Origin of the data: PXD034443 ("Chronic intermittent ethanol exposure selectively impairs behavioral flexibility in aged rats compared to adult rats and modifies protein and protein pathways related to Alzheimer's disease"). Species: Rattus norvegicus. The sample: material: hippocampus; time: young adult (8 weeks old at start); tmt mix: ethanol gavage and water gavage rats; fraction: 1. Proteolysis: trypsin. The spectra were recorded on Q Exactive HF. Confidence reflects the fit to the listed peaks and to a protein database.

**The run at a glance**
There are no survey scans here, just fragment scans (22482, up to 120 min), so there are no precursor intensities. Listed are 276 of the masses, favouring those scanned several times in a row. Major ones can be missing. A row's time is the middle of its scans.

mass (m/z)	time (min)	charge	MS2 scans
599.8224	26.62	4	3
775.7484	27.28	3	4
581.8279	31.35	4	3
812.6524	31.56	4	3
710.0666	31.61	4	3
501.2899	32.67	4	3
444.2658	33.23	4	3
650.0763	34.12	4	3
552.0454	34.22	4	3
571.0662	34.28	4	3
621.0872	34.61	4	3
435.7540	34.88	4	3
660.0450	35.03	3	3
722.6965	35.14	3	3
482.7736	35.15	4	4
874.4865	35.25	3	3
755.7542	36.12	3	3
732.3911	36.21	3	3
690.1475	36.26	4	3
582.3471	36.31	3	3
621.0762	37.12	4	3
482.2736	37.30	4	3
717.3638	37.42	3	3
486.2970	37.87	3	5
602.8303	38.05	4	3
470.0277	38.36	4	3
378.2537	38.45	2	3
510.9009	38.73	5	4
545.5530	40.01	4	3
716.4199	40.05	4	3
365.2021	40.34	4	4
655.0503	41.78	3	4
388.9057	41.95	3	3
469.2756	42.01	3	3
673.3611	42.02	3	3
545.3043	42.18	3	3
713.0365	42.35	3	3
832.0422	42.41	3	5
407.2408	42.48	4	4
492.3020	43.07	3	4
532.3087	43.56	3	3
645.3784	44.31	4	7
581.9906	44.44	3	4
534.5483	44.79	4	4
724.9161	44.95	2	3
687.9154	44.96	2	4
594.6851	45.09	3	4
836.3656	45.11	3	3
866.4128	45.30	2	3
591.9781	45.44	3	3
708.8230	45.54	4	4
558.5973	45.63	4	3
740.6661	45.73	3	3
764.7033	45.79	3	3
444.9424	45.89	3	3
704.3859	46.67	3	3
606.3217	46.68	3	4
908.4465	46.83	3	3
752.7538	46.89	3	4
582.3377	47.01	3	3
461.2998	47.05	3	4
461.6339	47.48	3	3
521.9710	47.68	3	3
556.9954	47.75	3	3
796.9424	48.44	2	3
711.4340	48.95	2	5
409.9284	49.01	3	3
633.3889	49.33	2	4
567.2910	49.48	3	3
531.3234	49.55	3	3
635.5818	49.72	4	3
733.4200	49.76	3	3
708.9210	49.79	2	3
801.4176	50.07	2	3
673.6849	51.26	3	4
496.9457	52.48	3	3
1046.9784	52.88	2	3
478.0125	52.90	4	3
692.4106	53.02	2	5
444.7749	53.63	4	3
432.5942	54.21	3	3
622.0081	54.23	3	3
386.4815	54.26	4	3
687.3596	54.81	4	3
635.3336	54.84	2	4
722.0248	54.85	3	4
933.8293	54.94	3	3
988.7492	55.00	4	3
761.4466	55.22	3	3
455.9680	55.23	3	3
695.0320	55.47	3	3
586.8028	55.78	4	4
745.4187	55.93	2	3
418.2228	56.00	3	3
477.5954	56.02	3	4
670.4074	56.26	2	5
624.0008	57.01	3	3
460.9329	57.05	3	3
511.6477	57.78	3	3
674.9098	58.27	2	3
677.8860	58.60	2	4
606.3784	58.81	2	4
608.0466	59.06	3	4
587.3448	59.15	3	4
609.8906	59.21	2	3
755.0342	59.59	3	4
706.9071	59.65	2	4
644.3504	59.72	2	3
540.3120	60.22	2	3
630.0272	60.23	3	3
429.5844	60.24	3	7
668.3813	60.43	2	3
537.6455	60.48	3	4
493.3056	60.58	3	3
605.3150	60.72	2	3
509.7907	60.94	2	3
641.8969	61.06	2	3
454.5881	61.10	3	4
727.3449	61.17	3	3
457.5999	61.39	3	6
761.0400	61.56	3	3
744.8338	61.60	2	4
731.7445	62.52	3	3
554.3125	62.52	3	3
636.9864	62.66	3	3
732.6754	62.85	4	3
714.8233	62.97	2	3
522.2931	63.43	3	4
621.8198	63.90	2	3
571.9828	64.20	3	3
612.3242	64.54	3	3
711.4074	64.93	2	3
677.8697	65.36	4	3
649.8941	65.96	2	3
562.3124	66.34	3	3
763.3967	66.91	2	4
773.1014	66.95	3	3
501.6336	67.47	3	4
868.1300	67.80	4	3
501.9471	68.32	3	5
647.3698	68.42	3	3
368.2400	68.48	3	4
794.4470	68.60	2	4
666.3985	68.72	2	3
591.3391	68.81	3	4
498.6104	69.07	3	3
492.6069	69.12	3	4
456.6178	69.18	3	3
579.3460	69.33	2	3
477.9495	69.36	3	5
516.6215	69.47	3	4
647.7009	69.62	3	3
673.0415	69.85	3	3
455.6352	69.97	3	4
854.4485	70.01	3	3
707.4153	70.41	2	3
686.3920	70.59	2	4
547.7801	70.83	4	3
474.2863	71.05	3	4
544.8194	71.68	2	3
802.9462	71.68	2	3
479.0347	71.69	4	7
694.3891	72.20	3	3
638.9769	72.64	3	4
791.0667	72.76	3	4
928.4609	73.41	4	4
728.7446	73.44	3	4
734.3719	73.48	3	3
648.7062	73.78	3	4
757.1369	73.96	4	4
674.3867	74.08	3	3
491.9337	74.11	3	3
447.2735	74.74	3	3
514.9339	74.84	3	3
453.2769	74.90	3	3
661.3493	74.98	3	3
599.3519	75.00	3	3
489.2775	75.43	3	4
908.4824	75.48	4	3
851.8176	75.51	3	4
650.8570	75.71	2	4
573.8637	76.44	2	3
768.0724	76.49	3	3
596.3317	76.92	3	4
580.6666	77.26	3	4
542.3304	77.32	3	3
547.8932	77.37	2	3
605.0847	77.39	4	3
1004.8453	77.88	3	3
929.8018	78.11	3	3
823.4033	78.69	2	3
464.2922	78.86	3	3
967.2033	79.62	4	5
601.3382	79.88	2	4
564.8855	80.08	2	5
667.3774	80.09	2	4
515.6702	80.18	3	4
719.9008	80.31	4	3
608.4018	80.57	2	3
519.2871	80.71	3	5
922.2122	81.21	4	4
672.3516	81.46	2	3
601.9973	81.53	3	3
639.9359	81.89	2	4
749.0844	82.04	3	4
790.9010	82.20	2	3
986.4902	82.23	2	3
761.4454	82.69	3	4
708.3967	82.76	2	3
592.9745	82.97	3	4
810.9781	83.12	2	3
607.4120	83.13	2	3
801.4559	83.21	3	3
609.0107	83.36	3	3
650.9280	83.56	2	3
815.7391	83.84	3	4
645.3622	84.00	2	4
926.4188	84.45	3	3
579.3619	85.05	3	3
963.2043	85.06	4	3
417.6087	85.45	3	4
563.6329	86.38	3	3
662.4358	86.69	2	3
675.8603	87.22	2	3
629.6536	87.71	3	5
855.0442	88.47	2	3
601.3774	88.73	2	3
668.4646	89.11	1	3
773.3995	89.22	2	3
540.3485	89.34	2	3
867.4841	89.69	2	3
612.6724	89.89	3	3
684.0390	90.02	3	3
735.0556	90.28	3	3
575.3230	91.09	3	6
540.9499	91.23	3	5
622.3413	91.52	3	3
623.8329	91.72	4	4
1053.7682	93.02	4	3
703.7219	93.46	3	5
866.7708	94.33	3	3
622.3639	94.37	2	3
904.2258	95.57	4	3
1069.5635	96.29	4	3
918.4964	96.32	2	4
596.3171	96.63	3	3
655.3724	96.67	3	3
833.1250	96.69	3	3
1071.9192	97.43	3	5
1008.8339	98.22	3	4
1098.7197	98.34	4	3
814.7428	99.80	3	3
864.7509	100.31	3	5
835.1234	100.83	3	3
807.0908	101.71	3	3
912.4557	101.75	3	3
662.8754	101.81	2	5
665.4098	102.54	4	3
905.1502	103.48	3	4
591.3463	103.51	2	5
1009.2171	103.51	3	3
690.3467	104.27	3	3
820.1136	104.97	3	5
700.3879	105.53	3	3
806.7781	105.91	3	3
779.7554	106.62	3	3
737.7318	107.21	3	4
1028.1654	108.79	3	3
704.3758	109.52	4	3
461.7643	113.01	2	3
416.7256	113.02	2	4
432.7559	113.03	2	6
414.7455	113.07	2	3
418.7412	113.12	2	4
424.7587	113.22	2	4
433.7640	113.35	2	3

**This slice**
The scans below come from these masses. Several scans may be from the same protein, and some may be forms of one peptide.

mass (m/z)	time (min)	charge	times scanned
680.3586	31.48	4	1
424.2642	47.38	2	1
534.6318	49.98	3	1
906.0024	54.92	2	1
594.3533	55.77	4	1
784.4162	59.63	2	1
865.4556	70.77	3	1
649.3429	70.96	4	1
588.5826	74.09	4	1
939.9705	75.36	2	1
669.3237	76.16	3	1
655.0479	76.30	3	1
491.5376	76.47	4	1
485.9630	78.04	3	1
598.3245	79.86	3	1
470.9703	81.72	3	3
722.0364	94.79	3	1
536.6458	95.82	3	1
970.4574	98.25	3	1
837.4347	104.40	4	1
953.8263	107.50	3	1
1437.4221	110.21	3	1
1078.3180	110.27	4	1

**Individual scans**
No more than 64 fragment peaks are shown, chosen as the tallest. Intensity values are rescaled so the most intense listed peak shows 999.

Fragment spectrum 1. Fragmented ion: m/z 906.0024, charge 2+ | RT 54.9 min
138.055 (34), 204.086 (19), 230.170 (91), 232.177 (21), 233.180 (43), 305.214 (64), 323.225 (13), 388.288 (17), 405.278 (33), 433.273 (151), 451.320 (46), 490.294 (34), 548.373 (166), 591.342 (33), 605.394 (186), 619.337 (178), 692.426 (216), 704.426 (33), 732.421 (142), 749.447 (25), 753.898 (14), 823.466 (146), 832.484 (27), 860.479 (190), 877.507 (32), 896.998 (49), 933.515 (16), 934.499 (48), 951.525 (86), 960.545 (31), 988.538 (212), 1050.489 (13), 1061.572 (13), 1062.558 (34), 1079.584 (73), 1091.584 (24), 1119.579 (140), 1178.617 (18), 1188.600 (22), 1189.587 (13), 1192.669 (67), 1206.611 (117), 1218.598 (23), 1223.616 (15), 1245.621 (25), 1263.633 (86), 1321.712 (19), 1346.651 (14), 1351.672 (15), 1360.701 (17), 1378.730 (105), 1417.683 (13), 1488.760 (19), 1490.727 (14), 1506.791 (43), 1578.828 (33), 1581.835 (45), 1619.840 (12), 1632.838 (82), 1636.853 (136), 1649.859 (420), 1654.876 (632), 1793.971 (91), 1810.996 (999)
Peptide call: [TMTpro]-QGELQQMSGPK[TMTpro]
Confidence: 0.99
Interpreted peaks:
305.21,intact tag
405.28,a1+
433.27,b1+
451.32,y1+
490.29,b2+
548.37,y2+
591.34,a3+
605.39,y3+
619.34,b3+
692.43,y4+
704.43,a4+
732.42,b4+
823.47,y5+
832.48,a5+
860.48,b5+
897.00,p-H2O++
933.52,y6-H2O+
934.50,y6-NH3+
951.53,y6+
960.55,a6+
988.54,b6+
1061.57,y7-H2O+
1062.56,y7-NH3+
1079.58,y7+
1091.58,a7+
1119.58,b7+
1178.62,a8+
1188.60,b8-H2O+
1189.59,b8-NH3+
1192.67,y8+
1206.61,b8+
1245.62,b9-H2O+
1263.63,b9+
1321.71,y9+
1378.73,y10+
1811.00,p+

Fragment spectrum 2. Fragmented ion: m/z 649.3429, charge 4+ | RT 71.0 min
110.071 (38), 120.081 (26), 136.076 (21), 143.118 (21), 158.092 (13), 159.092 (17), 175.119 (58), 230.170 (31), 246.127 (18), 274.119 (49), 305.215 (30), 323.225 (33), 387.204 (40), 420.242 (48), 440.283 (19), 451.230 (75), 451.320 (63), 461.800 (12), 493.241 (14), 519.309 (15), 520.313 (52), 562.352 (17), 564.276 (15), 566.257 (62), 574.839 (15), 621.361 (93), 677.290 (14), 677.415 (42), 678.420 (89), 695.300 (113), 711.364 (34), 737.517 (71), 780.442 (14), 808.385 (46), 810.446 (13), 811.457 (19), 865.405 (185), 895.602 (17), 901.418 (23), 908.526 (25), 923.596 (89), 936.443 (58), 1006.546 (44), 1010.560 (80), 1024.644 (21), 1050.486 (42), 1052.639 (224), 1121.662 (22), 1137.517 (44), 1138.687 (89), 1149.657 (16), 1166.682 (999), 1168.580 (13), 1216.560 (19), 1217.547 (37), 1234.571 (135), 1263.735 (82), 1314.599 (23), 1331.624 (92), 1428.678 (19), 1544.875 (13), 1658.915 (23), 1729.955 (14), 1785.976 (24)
Peptide call: [TMTpro]-K[TMTpro]WENPPPSNAGLEDFER
Confidence: 0.99
Interpreted peaks:
120.08,imm(F)
158.09,y1-NH3+
159.09,imm(W)
175.12,y1+
305.22,intact tag
451.23,y3+
493.24,PPPSN internal
564.28,PPPSNA internal
566.26,y4+
574.84,b4-H2O++
677.29,y5-H2O+
695.30,y5+
737.52,b1+
808.39,y6+
865.41,y7+
895.60,a2+
923.60,b2+
936.44,y8+
1006.55,b13-NH3++
1024.64,a3+
1050.49,y9+
1052.64,b3+
1137.52,y10+
1138.69,a4+
1149.66,b4-NH3+
1166.68,b4+
1216.56,y11-H2O+
1217.55,y11-NH3+
1234.57,y11+
1263.74,b5+
1314.60,y12-NH3+
1331.62,y12+
1428.68,y13+
1544.88,b8+
1658.92,b9+
1729.96,b10+

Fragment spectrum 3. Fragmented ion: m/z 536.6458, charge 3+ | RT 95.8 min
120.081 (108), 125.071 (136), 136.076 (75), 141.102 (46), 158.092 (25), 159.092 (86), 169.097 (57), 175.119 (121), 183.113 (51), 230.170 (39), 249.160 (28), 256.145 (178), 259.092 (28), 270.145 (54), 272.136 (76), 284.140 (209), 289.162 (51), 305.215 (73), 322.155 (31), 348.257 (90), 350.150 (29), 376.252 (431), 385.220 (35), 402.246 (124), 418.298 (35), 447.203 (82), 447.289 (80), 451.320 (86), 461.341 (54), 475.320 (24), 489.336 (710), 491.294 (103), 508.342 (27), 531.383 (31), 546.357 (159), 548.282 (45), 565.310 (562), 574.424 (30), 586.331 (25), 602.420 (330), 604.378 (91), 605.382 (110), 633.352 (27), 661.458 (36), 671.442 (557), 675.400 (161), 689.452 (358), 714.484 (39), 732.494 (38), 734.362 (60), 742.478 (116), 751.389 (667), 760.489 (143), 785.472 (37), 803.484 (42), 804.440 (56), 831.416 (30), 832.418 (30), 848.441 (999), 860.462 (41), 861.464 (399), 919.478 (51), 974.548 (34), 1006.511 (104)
Peptide call: [TMTpro]-ALLSAPWYLNR
Confidence: 0.99
Interpreted peaks:
136.08,imm(Y)
141.10,AP-CO internal
158.09,y1-NH3+
159.09,imm(W)
169.10,AP internal
175.12,y1+
256.15,PW-CO internal
272.14,y2-NH3+
284.14,PW internal
289.16,y2+
305.22,intact tag
322.16,WY-CO internal
348.26,a1+
350.15,WY internal
376.25,b1+
385.22,y3-NH3+
402.25,y3+
447.20,PWY internal
461.34,a2+
489.34,b2+
548.28,y4-NH3+
565.31,y4+
574.42,a3+
602.42,b3+
661.46,a4+
671.44,b4-H2O+
689.45,b4+
732.49,a5+
734.36,y5-NH3+
742.48,b5-H2O+
751.39,y5+
760.49,b5+
831.42,y6-NH3+
832.42,y6-NH3+ iso1
848.44,y6+
919.48,y7+
1006.51,y8+

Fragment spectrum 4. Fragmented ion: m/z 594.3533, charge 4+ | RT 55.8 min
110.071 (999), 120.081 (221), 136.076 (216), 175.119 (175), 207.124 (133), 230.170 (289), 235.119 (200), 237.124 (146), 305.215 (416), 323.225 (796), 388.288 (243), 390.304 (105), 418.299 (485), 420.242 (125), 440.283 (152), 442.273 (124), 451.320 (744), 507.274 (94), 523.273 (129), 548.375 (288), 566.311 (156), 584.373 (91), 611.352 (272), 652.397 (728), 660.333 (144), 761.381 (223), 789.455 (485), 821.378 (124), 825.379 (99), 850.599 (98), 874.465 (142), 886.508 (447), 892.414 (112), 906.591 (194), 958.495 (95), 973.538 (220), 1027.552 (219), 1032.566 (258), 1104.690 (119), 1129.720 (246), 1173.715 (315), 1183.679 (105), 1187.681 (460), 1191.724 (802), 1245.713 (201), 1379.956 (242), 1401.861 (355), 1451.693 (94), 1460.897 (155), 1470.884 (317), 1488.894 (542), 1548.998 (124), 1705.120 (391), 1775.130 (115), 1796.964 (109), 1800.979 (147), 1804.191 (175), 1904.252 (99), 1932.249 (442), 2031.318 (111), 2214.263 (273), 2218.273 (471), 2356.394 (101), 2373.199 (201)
Peptide call: no reliable match

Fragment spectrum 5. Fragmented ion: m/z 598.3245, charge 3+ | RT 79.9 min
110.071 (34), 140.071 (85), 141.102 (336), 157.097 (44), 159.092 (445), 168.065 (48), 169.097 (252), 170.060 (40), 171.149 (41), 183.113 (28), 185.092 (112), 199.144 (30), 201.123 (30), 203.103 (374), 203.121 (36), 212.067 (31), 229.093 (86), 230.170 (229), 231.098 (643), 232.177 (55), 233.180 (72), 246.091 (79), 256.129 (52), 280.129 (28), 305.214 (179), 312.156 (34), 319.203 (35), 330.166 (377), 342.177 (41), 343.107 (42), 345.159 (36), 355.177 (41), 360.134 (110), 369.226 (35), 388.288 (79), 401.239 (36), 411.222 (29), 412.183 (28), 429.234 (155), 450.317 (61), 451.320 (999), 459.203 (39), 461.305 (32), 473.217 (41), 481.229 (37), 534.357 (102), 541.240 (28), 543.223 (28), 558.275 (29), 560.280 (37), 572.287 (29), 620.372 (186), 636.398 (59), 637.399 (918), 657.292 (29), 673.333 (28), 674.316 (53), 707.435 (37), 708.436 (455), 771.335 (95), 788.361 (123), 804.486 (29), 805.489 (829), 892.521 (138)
Peptide call: TEVVMNNLSPAWK[TMTpro]
Confidence: 0.99
Interpreted peaks:
141.10,PA-CO internal
157.10,SP-CO internal
159.09,imm(W)
169.10,PA internal
171.15,VV-CO internal
183.11,LS-H2O internal
185.09,SP internal
199.14,VV internal
201.12,LS internal
203.10,a2+
229.09,NN internal
231.10,b2+
246.09,MN internal
256.13,SPA internal
305.21,intact tag
312.16,b3-H2O+
319.20,y2++
330.17,b3+
342.18,NNL internal
345.16,VMN internal
355.18,PAW internal
360.13,MNN internal
401.24,a4+
411.22,b4-H2O+
429.23,b4+
451.32,y1+
459.20,VMNN internal
473.22,MNNL internal
560.28,b5+
620.37,y2-NH3+
637.40,y2+
657.29,b6-NH3+
674.32,b6+
708.44,y3+
771.34,b7-NH3+
788.36,b7+
805.49,y4+
892.52,y5+

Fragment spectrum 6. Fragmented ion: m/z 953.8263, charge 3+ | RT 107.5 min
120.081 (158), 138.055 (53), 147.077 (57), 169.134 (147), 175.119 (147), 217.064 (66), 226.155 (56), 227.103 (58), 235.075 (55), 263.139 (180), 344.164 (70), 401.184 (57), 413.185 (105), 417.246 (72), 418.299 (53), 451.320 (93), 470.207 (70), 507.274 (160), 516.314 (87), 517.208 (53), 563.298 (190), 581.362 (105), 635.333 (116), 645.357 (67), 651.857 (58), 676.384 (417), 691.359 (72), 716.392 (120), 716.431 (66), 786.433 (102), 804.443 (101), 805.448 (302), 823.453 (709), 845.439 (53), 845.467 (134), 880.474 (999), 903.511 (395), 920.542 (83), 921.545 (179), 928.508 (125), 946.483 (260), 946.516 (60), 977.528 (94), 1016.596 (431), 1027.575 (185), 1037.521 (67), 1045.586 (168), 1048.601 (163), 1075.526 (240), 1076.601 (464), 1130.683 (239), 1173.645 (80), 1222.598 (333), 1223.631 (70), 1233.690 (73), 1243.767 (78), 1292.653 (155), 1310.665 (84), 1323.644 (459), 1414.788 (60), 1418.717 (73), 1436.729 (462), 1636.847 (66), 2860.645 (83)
Peptide call: [TMTpro]-EEIFGPVM[Oxidation]SILTFETEAEVLER
Confidence: 0.99
Interpreted peaks:
120.08,imm(F)
175.12,y1+
217.06,M[Oxidation]S-H2O internal
235.08,M[Oxidation]S internal
344.16,PVM[Oxidation] internal
401.18,GPVM[Oxidation] internal
417.25,y3+
516.31,y4+
563.30,b2+
645.36,y5+
676.38,b3+
716.39,y6+
805.45,b4-H2O+
823.45,b4+
845.44,y7+
880.47,b5+
946.48,y8+
977.53,b6+
1048.60,a7+
1075.53,y9+
1076.60,b7+
1222.60,y10+
1223.63,b8+
1292.65,b9-H2O+
1310.67,b9+
1323.64,y11+
1418.72,y12-H2O+
1436.73,y12+
1636.85,y14+

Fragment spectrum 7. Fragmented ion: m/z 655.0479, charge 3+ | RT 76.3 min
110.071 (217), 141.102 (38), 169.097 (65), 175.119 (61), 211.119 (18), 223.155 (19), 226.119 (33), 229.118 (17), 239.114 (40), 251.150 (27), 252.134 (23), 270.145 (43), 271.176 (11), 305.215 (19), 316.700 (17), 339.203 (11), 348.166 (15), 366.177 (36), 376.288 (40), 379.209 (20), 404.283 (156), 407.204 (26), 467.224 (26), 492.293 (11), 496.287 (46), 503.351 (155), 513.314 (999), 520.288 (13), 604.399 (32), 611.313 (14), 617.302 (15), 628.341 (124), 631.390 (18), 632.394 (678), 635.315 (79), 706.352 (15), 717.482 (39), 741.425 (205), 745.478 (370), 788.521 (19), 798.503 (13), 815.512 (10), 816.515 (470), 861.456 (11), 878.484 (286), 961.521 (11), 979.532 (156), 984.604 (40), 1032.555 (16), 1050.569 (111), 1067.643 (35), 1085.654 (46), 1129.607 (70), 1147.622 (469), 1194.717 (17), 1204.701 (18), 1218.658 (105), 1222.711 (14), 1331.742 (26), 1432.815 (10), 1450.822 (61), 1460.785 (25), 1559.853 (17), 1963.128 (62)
Peptide call: [TMTpro]-VVEIAPATHLDPQLR
Confidence: 0.99
Interpreted peaks:
110.07,imm(H)
141.10,AP-CO internal
169.10,AP internal
175.12,y1+
211.12,TH-CO internal
223.16,HL-CO internal
226.12,PQ internal
229.12,VE internal
239.11,TH internal
251.15,HL internal
252.13,PAT-H2O internal
270.15,PAT internal
271.18,y2-NH3+
305.22,intact tag
339.20,PQL internal
366.18,HLD internal
376.29,a1+
404.28,b1+
407.20,PATH internal
467.22,THLD internal
496.29,y4-NH3+
503.35,b2+
513.31,y4+
520.29,PATHL internal
604.40,a3+
611.31,y5-NH3+
628.34,y5+
632.39,b3+
635.32,PATHLD internal
717.48,a4+
741.43,y6+
745.48,b4+
788.52,a5+
798.50,b5-H2O+
816.52,b5+
861.46,y7-NH3+
878.48,y7+
961.52,y8-H2O+
979.53,y8+
984.60,b7+
1032.56,y9-H2O+
1050.57,y9+
1067.64,b8-H2O+
1085.65,b8+
1129.61,y10-H2O+
1147.62,y10+
1194.72,a9+
1204.70,b9-H2O+
1218.66,y11+
1222.71,b9+
1331.74,y12+
1432.82,b11-H2O+
1450.82,b11+
1460.79,y13+
1559.85,y14+
1963.13,p+

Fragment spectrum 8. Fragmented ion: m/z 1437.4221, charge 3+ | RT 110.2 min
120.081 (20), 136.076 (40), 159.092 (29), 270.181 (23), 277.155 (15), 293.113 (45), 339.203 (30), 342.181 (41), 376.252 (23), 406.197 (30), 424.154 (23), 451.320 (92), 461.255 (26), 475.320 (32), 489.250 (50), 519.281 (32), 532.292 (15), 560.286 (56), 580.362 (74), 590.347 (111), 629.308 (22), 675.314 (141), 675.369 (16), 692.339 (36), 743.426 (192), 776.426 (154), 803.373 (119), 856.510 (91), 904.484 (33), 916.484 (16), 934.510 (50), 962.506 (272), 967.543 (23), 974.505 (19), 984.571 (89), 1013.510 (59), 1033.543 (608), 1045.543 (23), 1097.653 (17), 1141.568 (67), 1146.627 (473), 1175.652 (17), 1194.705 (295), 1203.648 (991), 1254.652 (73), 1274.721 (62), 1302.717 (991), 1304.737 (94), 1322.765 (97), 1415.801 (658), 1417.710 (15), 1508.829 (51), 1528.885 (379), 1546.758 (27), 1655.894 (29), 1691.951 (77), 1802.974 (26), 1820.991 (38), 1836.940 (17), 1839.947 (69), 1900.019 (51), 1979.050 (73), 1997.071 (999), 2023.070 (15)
Peptide call: [TMTpro]-AVDWWALGVLIYEMAAGYPPFFADQPIQIYEK[TMTpro]
Confidence: 0.99
Interpreted peaks:
120.08,imm(F)
136.08,imm(Y)
159.09,imm(W)
270.18,LGV internal
277.16,IY internal
293.11,YE internal
339.20,QPI internal
342.18,PPF internal
376.25,b1+
406.20,IYE internal
424.15,YEM internal
451.32,y1+
475.32,b2+
489.25,PPFF internal
519.28,LIYE internal
560.29,PPFFA internal
580.36,y2+
590.35,b3+
675.31,PPFFAD internal
743.43,y3+
776.43,b4+
856.51,y4+
934.51,a5+
962.51,b5+
967.54,y5-NH3+
984.57,y5+
1033.54,b6+
1097.65,y6+
1146.63,b7+
1175.65,a8+
1194.71,y7+
1203.65,b8+
1274.72,a9+
1302.72,b9+
1322.77,y8+
1415.80,b10+
1508.83,y10+
1528.89,b11+
1655.89,y11+
1691.95,b12+
1802.97,y12+
1820.99,b13+
1900.02,y13+
1979.05,y14-H2O+
1997.07,y14+
2023.07,b15+

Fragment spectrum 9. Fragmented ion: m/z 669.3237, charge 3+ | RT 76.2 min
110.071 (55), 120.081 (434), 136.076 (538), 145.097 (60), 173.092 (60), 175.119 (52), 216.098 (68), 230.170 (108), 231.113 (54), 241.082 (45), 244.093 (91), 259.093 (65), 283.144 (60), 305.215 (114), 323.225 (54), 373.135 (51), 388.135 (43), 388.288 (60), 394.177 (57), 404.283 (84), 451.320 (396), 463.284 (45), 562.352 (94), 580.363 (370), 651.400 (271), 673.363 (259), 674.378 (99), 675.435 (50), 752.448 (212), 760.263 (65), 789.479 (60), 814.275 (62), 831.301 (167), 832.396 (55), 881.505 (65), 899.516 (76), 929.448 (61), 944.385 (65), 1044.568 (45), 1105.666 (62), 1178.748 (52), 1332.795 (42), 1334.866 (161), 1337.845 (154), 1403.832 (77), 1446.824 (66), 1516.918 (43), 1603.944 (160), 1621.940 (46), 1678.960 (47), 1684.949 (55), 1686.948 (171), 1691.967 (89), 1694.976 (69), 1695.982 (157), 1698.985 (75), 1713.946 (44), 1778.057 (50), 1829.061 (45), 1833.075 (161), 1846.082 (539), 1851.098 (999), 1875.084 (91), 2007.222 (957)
Peptide call: NEEEEEAIYFTAEK[TMTpro]
Confidence: 0.99
Interpreted peaks:
120.08,imm(F)
136.08,imm(Y)
216.10,a2+
244.09,b2+
305.22,intact tag
373.14,b3+
388.14,EEE internal
451.32,y1+
562.35,y2-H2O+
580.36,y2+
651.40,y3+
752.45,y4+
760.26,b6+
814.28,b7-NH3+
831.30,b7+
881.51,y5-H2O+
899.52,y5+
944.39,b8+
1044.57,y6-H2O+

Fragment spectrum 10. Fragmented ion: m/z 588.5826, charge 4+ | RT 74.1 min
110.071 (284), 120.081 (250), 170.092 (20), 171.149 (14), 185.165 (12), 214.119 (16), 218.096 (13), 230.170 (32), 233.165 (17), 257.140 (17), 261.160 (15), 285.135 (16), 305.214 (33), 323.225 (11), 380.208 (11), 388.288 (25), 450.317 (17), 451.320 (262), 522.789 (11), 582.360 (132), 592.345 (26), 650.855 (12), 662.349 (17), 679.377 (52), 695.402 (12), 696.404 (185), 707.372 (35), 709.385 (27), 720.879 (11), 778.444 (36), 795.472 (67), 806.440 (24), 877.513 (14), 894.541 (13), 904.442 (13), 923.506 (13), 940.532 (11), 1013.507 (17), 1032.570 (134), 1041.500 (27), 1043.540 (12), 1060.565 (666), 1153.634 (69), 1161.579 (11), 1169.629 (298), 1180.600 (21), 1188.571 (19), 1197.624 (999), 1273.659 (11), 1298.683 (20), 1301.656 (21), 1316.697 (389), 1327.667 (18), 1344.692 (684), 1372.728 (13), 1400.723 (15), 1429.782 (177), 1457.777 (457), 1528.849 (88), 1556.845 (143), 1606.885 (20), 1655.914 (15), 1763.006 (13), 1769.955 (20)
Peptide call: [TMTpro]-FREWHHFLVVNMK[TMTpro]
Confidence: 0.99
Interpreted peaks:
110.07,imm(H)
120.08,imm(F)
214.12,VN internal
233.17,FL-CO internal
257.14,HF-CO internal
261.16,FL internal
285.14,HF internal
305.21,intact tag
451.32,y1+
582.36,y2+
679.38,y3-NH3+
696.40,y3+
720.88,b8-NH3++
778.44,y4-NH3+
795.47,y4+
877.51,y5-NH3+
894.54,y5+
923.51,b4+
1032.57,a5+
1043.54,b5-NH3+
1060.57,b5+
1169.63,a6+
1180.60,b6-NH3+
1197.62,b6+
1316.70,a7+
1327.67,b7-NH3+
1344.69,b7+
1429.78,a8+
1457.78,b8+
1528.85,a9+
1556.85,b9+
1655.91,b10+
1769.96,b11+

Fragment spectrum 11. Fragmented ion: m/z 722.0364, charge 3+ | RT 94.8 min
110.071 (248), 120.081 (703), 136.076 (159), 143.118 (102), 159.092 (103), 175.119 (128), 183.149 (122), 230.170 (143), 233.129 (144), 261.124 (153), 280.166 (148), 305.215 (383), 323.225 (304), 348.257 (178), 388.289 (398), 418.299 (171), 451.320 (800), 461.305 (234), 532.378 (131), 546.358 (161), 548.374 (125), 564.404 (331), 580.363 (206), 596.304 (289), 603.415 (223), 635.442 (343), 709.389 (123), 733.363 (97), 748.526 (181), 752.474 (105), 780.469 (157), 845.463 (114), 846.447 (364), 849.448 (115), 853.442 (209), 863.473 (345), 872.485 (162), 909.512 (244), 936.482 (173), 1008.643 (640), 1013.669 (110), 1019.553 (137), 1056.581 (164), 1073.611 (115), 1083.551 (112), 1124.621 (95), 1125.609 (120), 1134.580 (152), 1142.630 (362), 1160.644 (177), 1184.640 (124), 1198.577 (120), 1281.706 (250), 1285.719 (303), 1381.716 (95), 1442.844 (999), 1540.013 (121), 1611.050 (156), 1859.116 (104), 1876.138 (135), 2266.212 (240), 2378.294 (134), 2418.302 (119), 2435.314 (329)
Peptide call: [TMTpro]-SGM[Oxidation]ISGLDFSDVM[Oxidation]VTIR
Confidence: 0.90
Interpreted peaks:
120.08,imm(F)
175.12,y1+
305.22,intact tag
596.30,b3+
709.39,b4+
849.45,y7+
853.44,b6+
872.49,y8-CH4SO+
936.48,y8+
1019.55,y9-CH4SO+
1083.55,y9+
1134.58,y10-CH4SO+
1198.58,y10+

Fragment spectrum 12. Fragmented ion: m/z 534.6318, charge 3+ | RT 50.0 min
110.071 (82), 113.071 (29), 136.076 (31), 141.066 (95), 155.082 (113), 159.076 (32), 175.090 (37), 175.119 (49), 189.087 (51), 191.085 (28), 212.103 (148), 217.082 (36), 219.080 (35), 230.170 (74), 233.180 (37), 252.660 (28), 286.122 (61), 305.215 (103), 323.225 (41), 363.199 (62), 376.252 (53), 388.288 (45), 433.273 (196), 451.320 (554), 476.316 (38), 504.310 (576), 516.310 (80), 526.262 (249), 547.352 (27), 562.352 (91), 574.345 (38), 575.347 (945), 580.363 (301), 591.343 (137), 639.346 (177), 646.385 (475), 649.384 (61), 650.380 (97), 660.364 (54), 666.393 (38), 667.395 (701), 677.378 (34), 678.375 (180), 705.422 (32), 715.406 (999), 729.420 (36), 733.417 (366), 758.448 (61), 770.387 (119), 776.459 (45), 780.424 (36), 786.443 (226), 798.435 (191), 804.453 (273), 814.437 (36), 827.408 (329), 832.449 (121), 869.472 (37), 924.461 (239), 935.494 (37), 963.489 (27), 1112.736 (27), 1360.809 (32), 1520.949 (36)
Peptide call: [TMTpro]-AGAAASAMSEK[TMTpro]
Confidence: 0.99
Interpreted peaks:
141.07,AS-H2O internal
159.08,AS internal
189.09,SE-CO internal
191.09,MS-CO internal
217.08,SE internal
219.08,MS internal
305.22,intact tag
376.25,b1+
433.27,b2+
451.32,y1+
476.32,a3+
504.31,b3+
547.35,a4+
562.35,y2-H2O+
575.35,b4+
580.36,y2+
646.39,b5+
649.38,y3-H2O+
667.40,y3+
705.42,a6+
715.41,b6-H2O+
733.42,b6+
776.46,a7+
780.42,y4-H2O+
786.44,b7-H2O+
798.44,y4+
804.45,b7+
869.47,y5+
935.49,b8+

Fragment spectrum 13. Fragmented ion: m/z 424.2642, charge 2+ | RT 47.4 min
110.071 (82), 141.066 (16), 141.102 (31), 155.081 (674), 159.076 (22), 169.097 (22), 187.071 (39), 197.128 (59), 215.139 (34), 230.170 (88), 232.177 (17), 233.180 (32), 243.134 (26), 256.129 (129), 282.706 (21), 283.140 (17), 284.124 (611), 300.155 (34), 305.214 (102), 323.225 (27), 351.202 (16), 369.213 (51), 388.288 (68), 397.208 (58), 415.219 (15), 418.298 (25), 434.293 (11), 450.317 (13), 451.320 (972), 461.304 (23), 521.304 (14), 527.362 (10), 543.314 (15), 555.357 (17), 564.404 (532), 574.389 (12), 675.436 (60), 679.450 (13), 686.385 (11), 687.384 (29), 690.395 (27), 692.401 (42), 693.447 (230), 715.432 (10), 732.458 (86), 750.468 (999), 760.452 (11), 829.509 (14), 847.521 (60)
Peptide call: no reliable match

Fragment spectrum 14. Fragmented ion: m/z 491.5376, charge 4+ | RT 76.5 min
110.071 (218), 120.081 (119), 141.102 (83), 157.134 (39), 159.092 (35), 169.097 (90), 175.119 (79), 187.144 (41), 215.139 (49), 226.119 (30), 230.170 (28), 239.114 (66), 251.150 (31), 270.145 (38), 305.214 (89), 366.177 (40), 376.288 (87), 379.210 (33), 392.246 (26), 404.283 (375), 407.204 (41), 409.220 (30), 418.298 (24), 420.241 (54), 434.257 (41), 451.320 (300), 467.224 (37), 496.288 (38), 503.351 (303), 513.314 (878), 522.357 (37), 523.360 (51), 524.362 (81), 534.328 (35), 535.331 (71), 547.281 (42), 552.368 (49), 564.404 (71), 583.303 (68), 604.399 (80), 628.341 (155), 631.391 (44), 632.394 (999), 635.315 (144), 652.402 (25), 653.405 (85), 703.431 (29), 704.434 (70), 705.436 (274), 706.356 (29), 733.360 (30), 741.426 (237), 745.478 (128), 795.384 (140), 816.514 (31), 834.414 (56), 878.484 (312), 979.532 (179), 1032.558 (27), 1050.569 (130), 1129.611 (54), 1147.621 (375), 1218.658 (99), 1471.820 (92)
The same neutral mass as scan 7, at another charge and at about the same time. The peaks in common include scan 7's y4+, y5+, y6+, y7+, y8+, y9+, y10+ and y11+.
Peptide call: [TMTpro]-VVEIAPATHLDPQLR
Confidence: 0.99
Interpreted peaks:
110.07,imm(H)
141.10,AP-CO internal
169.10,AP internal
175.12,y1+
226.12,PQ internal
239.11,TH internal
251.15,HL internal
270.15,PAT internal
305.21,intact tag
366.18,HLD internal
376.29,a1+
404.28,b1+
407.20,PATH internal
467.22,THLD internal
496.29,y4-NH3+
503.35,b2+
513.31,y4+
604.40,a3+
628.34,y5+
632.39,b3+
635.32,PATHLD internal
741.43,y6+
745.48,b4+
816.51,b5+
878.48,y7+
979.53,y8+
1032.56,y9-H2O+
1050.57,y9+
1129.61,y10-H2O+
1147.62,y10+
1218.66,y11+

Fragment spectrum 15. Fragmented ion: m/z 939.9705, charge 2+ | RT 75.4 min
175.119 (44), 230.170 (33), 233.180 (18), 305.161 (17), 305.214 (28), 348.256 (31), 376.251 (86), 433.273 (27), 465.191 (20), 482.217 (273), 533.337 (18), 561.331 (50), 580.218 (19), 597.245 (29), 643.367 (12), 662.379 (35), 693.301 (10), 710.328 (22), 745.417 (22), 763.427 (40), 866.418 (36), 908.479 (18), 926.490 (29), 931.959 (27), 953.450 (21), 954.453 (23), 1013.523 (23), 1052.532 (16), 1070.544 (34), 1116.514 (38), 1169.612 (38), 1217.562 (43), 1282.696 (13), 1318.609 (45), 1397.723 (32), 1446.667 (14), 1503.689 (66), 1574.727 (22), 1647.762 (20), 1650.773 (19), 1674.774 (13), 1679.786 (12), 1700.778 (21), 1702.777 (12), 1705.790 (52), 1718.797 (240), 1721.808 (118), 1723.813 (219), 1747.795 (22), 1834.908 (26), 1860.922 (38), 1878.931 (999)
Peptide call: [TMTpro]-AGQTTYSGVIDC[Carbamidomethyl]FR
Confidence: 0.99
Interpreted peaks:
175.12,y1+
305.16,y2-NH3+
305.21,intact tag
348.26,a1+
376.25,b1+
433.27,b2+
465.19,y3-NH3+
482.22,y3+
533.34,a3+
561.33,b3+
580.22,y4-NH3+
597.25,y4+
662.38,b4+
693.30,y5-NH3+
710.33,y5+
745.42,b5-H2O+
763.43,b5+
866.42,y7+
908.48,b6-H2O+
926.49,b6+
953.45,y8+
954.45,y8+ iso1
1013.52,b7+
1052.53,b8-H2O+
1070.54,b8+
1116.51,y9+
1169.61,b9+
1217.56,y10+
1282.70,b10+
1318.61,y11+
1397.72,b11+
1446.67,y12+
1503.69,y13+
1878.93,p+

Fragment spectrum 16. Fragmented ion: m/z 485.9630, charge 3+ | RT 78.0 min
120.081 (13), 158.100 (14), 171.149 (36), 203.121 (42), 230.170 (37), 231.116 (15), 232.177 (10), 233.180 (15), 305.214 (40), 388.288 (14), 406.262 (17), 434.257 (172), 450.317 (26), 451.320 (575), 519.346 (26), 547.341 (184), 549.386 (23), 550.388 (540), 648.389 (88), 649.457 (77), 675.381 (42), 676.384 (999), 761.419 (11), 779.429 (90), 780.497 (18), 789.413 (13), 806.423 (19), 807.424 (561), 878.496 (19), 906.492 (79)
Peptide call: [TMTpro]-ELEMVVK[TMTpro]
Confidence: 0.99
Interpreted peaks:
203.12,MV-CO internal
231.12,MV internal
305.21,intact tag
406.26,a1+
434.26,b1+
451.32,y1+
519.35,a2+
547.34,b2+
550.39,y2+
648.39,a3+
649.46,y3+
676.38,b3+
779.43,a4+
780.50,y4+
789.41,b4-H2O+
807.42,b4+
878.50,a5+
906.49,b5+

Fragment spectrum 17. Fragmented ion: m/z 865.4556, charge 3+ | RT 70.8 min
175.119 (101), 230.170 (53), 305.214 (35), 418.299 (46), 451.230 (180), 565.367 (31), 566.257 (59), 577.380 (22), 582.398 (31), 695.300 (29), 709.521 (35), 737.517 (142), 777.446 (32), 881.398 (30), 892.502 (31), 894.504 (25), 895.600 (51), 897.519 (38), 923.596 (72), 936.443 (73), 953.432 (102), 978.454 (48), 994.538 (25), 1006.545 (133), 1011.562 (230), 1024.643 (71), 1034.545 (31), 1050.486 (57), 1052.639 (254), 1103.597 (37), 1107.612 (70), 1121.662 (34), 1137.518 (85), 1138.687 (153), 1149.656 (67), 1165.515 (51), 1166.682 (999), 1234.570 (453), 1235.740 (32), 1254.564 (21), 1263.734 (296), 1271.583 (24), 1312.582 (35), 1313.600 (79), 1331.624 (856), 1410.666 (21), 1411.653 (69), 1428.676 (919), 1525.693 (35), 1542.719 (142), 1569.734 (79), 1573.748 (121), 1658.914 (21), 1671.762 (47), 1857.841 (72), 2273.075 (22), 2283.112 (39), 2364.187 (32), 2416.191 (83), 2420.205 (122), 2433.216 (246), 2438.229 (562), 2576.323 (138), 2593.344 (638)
Same neutral mass as scan 2, in a different charge state and at about the same time. Shared peaks include scan 2's y4+, y5+, y8+, y9+, y10+, y11+, y12+ and y13+.
Peptide call: [TMTpro]-K[TMTpro]WENPPPSNAGLEDFER
Confidence: 0.99
Interpreted peaks:
175.12,y1+
305.21,intact tag
451.23,y3+
566.26,y4+
695.30,y5+
709.52,a1+
737.52,b1+
895.60,a2+
923.60,b2+
936.44,y8+
1006.55,b13-NH3++
1024.64,a3+
1050.49,y9+
1052.64,b3+
1137.52,y10+
1138.69,a4+
1149.66,b4-NH3+
1166.68,b4+
1234.57,y11+
1235.74,a5+
1263.73,b5+
1331.62,y12+
1410.67,y13-H2O+
1411.65,y13-NH3+
1428.68,y13+
1525.69,y14-NH3+
1542.72,y14+
1658.91,b9+
1671.76,y15+
1857.84,y16+

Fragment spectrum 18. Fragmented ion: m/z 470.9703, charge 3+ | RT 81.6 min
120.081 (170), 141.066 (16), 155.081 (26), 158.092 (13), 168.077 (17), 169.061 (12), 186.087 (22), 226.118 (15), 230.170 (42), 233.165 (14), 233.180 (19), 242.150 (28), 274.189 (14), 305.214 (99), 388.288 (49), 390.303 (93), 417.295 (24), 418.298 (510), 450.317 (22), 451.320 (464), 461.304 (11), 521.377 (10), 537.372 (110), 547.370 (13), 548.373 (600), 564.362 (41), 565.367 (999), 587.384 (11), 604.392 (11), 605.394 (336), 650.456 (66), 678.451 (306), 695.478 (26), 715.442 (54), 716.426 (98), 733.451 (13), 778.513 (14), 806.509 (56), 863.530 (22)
Peptide call: [TMTpro]-LFLQGPK[TMTpro]
Confidence: 0.99
Interpreted peaks:
120.08,imm(F)
155.08,GP internal
158.09,QG-CO internal
186.09,QG internal
242.15,LQ internal
305.21,intact tag
390.30,a1+
418.30,b1+
451.32,y1+
537.37,a2+
548.37,y2+
565.37,b2+
587.38,y3-H2O+
605.39,y3+
650.46,a3+
678.45,b3+
715.44,y4-H2O+
716.43,y4-NH3+
733.45,y4+
778.51,a4+
806.51,b4+
863.53,b5+

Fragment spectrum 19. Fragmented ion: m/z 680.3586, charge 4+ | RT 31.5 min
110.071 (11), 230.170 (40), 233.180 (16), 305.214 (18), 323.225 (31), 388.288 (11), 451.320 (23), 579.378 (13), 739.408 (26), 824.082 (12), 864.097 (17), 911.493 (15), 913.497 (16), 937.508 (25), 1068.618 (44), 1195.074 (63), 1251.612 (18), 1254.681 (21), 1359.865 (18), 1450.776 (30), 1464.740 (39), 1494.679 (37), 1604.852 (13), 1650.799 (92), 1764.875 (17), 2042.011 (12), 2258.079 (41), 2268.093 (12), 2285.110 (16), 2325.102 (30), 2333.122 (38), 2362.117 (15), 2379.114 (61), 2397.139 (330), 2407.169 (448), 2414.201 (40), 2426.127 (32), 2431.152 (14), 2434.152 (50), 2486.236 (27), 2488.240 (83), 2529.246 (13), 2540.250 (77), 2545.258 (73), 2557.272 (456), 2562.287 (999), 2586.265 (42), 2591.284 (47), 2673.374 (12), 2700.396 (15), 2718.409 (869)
Peptide call: [TMTpro]-SEK[TMTpro]DGEGRPGC[Carbamidomethyl]PTC[Carbamidomethyl]QK[TMTpro]
Confidence: 0.90
Interpreted peaks:
305.21,intact tag
451.32,y1+
579.38,y2+
739.41,y3+
937.51,y5+
1068.62,b4+
1251.61,y8+
1254.68,b6+
1450.78,b8-NH3+
1464.74,y10+
1604.85,b10-NH3+
1650.80,y12+
1764.88,b11-NH3+
2268.09,b15+
2718.41,p+

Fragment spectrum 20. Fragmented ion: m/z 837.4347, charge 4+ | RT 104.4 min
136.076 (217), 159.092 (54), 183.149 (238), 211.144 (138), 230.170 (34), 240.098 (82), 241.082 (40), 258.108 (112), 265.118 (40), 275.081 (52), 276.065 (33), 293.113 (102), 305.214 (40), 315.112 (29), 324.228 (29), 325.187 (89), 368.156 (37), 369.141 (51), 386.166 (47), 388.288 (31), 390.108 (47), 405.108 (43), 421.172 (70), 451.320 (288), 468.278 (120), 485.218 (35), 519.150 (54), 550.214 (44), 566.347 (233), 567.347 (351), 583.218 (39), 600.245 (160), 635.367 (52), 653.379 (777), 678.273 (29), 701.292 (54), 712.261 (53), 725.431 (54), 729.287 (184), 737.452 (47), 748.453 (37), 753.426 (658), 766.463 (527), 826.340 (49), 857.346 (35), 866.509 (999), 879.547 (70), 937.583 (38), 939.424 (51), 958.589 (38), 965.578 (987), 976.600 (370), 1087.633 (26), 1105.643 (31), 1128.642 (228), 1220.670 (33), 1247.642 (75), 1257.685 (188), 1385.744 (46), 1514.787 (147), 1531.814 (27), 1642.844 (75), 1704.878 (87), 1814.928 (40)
Peptide call: [TMTpro]-YVWLVYEQEQPLNC[Carbamidomethyl]DEPILSN[Deamidated]K[TMTpro]
Confidence: 0.99
Interpreted peaks:
136.08,imm(Y)
159.09,imm(W)
183.15,PL-CO internal
211.14,PL internal
240.10,EQ-H2O internal
258.11,EQ internal
265.12,YE-CO internal
275.08,NC[Carbamidomethyl] internal
276.07,C[Carbamidomethyl]D internal
293.11,YE internal
305.21,intact tag
324.23,PIL internal
325.19,PLN internal
368.16,QEQ-H2O internal
386.17,QEQ internal
390.11,NC[Carbamidomethyl]D internal
405.11,C[Carbamidomethyl]DE internal
421.17,YEQ internal
451.32,y1+
468.28,b1+
485.22,PLNC[Carbamidomethyl] internal
519.15,NC[Carbamidomethyl]DE internal
550.21,YEQE internal
566.35,y2+
567.35,b2+
600.25,PLNC[Carbamidomethyl]D internal
635.37,y3-H2O+
653.38,y3+
725.43,a3+
729.29,PLNC[Carbamidomethyl]DE internal
748.45,y4-H2O+
753.43,b3+
766.46,y4+
866.51,b4+
879.55,y5+
937.58,a5+
958.59,y6-H2O+
965.58,b5+
976.60,y6+
1087.63,y7-H2O+
1105.64,y7+
1128.64,b6+
1220.67,y8+
1257.69,b7+
1385.74,b8+
1514.79,b9+
1642.84,b10+
1704.88,y12+
1814.93,y13-H2O+

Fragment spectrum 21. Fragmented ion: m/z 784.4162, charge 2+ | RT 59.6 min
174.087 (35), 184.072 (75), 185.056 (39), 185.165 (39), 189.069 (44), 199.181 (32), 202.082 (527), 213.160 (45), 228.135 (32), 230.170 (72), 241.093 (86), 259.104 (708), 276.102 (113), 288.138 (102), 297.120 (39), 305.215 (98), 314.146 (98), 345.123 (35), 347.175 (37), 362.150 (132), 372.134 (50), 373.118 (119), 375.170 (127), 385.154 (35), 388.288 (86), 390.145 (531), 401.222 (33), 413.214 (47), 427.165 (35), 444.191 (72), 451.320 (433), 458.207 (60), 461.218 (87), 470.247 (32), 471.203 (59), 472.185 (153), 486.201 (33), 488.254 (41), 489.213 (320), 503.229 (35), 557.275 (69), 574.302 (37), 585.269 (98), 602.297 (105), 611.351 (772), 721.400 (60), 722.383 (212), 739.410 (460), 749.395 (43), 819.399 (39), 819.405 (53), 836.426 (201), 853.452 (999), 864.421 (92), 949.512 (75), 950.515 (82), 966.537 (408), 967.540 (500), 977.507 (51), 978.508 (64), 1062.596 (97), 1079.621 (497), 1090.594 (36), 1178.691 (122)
Peptide call: NSGMVILNQC[Carbamidomethyl]K[TMTpro]
Confidence: 0.99
Interpreted peaks:
174.09,a2+
184.07,b2-H2O+
185.06,b2-NH3+
185.17,VI-CO internal
189.07,GM internal
202.08,b2+
213.16,VI internal
228.14,LN internal
241.09,b3-H2O+
259.10,b3+
276.10,SGM internal
288.14,GMV internal
305.22,intact tag
362.15,a4+
372.13,b4-H2O+
373.12,b4-NH3+
375.17,SGMV internal
390.15,b4+
401.22,GMVI internal
451.32,y1+
461.22,a5+
471.20,b5-H2O+
472.19,b5-NH3+
489.21,b5+
574.30,a6+
585.27,b6-NH3+
602.30,b6+
611.35,y2+
721.40,y3-H2O+
722.38,y3-NH3+
739.41,y3+
836.43,y4-NH3+
853.45,y4+
949.51,y5-NH3+
950.52,y5-NH3+ iso1
966.54,y5+
1062.60,y6-NH3+
1079.62,y6+
1178.69,y7+

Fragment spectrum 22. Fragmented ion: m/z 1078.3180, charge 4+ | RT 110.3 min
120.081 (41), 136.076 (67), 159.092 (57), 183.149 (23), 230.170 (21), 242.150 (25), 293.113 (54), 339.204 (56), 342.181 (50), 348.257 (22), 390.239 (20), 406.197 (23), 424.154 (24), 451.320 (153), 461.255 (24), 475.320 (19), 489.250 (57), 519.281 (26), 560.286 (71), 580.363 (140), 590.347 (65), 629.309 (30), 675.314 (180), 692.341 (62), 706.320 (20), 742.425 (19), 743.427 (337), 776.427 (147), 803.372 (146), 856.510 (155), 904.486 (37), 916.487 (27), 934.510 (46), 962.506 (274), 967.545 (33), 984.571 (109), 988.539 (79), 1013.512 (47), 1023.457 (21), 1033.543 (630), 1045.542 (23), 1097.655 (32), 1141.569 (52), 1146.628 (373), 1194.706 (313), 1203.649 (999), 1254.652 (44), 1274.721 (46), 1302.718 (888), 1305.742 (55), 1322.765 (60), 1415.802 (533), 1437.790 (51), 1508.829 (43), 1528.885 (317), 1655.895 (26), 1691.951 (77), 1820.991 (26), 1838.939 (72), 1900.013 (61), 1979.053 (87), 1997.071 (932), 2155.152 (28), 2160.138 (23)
The same neutral mass as scan 8, in a different charge state and at about the same time. Recurring here: that scan's y5+, y6+, y7+, y8+, y10+, y11+, y13+ and y14+.
Peptide call: [TMTpro]-AVDWWALGVLIYEMAAGYPPFFADQPIQIYEK[TMTpro]
Confidence: 0.99
Interpreted peaks:
120.08,imm(F)
136.08,imm(Y)
159.09,imm(W)
242.15,IQ internal
293.11,YE internal
339.20,QPI internal
342.18,PPF internal
348.26,a1+
390.24,LIY internal
406.20,IYE internal
424.15,YEM internal
451.32,y1+
475.32,b2+
489.25,PPFF internal
519.28,LIYE internal
560.29,PPFFA internal
580.36,y2+
590.35,b3+
675.31,PPFFAD internal
706.32,PFFADQ internal
743.43,y3+
776.43,b4+
856.51,y4+
934.51,a5+
962.51,b5+
967.55,y5-NH3+
984.57,y5+
1033.54,b6+
1097.66,y6+
1146.63,b7+
1194.71,y7+
1203.65,b8+
1274.72,a9+
1302.72,b9+
1305.74,y8-NH3+
1322.77,y8+
1415.80,b10+
1437.79,y9+
1508.83,y10+
1528.89,b11+
1655.90,y11+
1691.95,b12+
1820.99,b13+
1900.01,y13+
1979.05,y14-H2O+
1997.07,y14+
2160.14,y15+

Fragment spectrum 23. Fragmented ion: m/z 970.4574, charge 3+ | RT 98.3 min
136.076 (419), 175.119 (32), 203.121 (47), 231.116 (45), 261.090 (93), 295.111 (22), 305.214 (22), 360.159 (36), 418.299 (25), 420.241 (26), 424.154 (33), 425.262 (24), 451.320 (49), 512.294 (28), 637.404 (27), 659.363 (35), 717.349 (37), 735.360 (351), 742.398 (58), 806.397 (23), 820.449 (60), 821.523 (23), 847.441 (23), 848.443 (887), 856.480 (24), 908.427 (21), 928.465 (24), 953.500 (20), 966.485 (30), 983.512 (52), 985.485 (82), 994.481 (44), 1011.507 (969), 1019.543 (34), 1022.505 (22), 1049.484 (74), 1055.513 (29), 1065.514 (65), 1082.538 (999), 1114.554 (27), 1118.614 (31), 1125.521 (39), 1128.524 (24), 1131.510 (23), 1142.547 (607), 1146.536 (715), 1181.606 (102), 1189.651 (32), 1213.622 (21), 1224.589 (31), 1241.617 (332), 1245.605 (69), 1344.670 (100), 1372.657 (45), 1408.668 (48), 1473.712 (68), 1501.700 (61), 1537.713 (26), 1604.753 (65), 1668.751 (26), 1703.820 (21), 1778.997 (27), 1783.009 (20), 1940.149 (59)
Peptide call: [TMTpro]-DNSNLYMVMEYVPGGEM[Oxidation]FSHLR
Confidence: 0.99
Interpreted peaks:
136.08,imm(Y)
175.12,y1+
203.12,MV-CO internal
231.12,MV internal
261.09,ME internal
295.11,YM internal
305.21,intact tag
360.16,VME internal
420.24,b1+
424.15,MEY internal
425.26,y3+
512.29,y4+
659.36,y5+
717.35,b4-H2O+
735.36,b4+
742.40,y6-CH4SO+
806.40,y6+
820.45,a5+
848.44,b5+
928.47,y8-CH4SO+
983.51,a6+
985.49,y9-CH4SO+
994.48,b6-NH3+
1011.51,b6+
1049.48,y9+
1082.54,y10-CH4SO+
1114.55,a7+
1125.52,b7-NH3+
1128.52,y10-H2O+
1142.55,b7+
1146.54,y10+
1181.61,y11-CH4SO+
1213.62,a8+
1224.59,b8-NH3+
1241.62,b8+
1245.61,y11+
1344.67,a9+
1372.66,b9+
1408.67,y12+
1473.71,a10+
1501.70,b10+
1537.71,y13+
1604.75,y14-CH4SO+
1668.75,y14+
1703.82,y15-CH4SO+

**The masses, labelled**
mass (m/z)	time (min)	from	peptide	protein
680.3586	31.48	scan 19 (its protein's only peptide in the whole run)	[TMTpro]-SEK[TMTpro]DGEGRPGC[Carbamidomethyl]PTC[Carbamidomethyl]QK[TMTpro]	Wdr81 (rests on one peptide)
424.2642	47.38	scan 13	no label	-
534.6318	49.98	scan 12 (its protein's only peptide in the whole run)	[TMTpro]-AGAAASAMSEK[TMTpro]	Vps35l (rests on one peptide)
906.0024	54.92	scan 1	[TMTpro]-QGELQQMSGPK[TMTpro]	Ngef
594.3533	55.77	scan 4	no label	-
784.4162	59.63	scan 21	NSGMVILNQC[Carbamidomethyl]K[TMTpro]	Cpne4
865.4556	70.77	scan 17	[TMTpro]-K[TMTpro]WENPPPSNAGLEDFER	Prkacb
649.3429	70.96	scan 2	[TMTpro]-K[TMTpro]WENPPPSNAGLEDFER	Prkacb
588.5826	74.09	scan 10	[TMTpro]-FREWHHFLVVNMK[TMTpro]	Pebp1
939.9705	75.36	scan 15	[TMTpro]-AGQTTYSGVIDC[Carbamidomethyl]FR	Slc25a12
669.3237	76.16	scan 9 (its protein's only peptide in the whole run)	NEEEEEAIYFTAEK[TMTpro]	Stim2 (rests on one peptide)
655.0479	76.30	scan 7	[TMTpro]-VVEIAPATHLDPQLR	Pc
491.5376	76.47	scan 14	[TMTpro]-VVEIAPATHLDPQLR	Pc
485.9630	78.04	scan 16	[TMTpro]-ELEMVVK[TMTpro]	Ngef
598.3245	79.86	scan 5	TEVVMNNLSPAWK[TMTpro]	Cpne4
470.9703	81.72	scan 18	[TMTpro]-LFLQGPK[TMTpro]	Pc
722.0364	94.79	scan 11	[TMTpro]-SGM[Oxidation]ISGLDFSDVM[Oxidation]VTIR	Slc25a12
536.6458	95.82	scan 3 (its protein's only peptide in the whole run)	[TMTpro]-ALLSAPWYLNR	Hexa (rests on one peptide)
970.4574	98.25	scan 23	[TMTpro]-DNSNLYMVMEYVPGGEM[Oxidation]FSHLR	Prkacb (or a close relative)
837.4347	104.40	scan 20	[TMTpro]-YVWLVYEQEQPLNC[Carbamidomethyl]DEPILSN[Deamidated]K[TMTpro]	Pebp1
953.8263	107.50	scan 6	[TMTpro]-EEIFGPVM[Oxidation]SILTFETEAEVLER	Aldh9a1
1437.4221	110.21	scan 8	[TMTpro]-AVDWWALGVLIYEMAAGYPPFFADQPIQIYEK[TMTpro]	Prkacb (or a close relative)
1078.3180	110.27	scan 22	[TMTpro]-AVDWWALGVLIYEMAAGYPPFFADQPIQIYEK[TMTpro]	Prkacb (or a close relative)

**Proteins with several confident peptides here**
- Scans 1 and 16: 2 peptides of Ephexin-1 (Ngef, Q5BKC9). These scans cover residues 437-443 and 484-494 of its 701 residues.
- Scans 2, 8, 17, 22 and 23: 3 peptides of cAMP-dependent protein kinase catalytic subunit beta (Prkacb, P68182). These scans cover residues 30-46, 113-134 and 219-250 of its 351 residues. 2 of the peptides could also come from a close relative.
- Scans 5 and 21: 2 peptides of Copine 4 (Cpne4, A0ABK0LVU1). These scans cover residues 214-226 and 297-307 of its 575 residues.
- Scans 7, 14 and 18: 2 peptides of Pyruvate carboxylase, mitochondrial (Pc, P52873). These scans cover residues 274-288 and 1037-1043 of its 1178 residues.
- Scans 10 and 20: 2 peptides of Phosphatidylethanolamine-binding protein 1 (Pebp1, P31044). These scans cover residues 81-93 and 120-141 of its 187 residues.
- Scans 11 and 15: 2 peptides of Electrogenic aspartate/glutamate antiporter SLC25A12, mitochondrial (Slc25a12, F1LX07). These scans cover residues 174-190 and 551-564 of its 676 residues.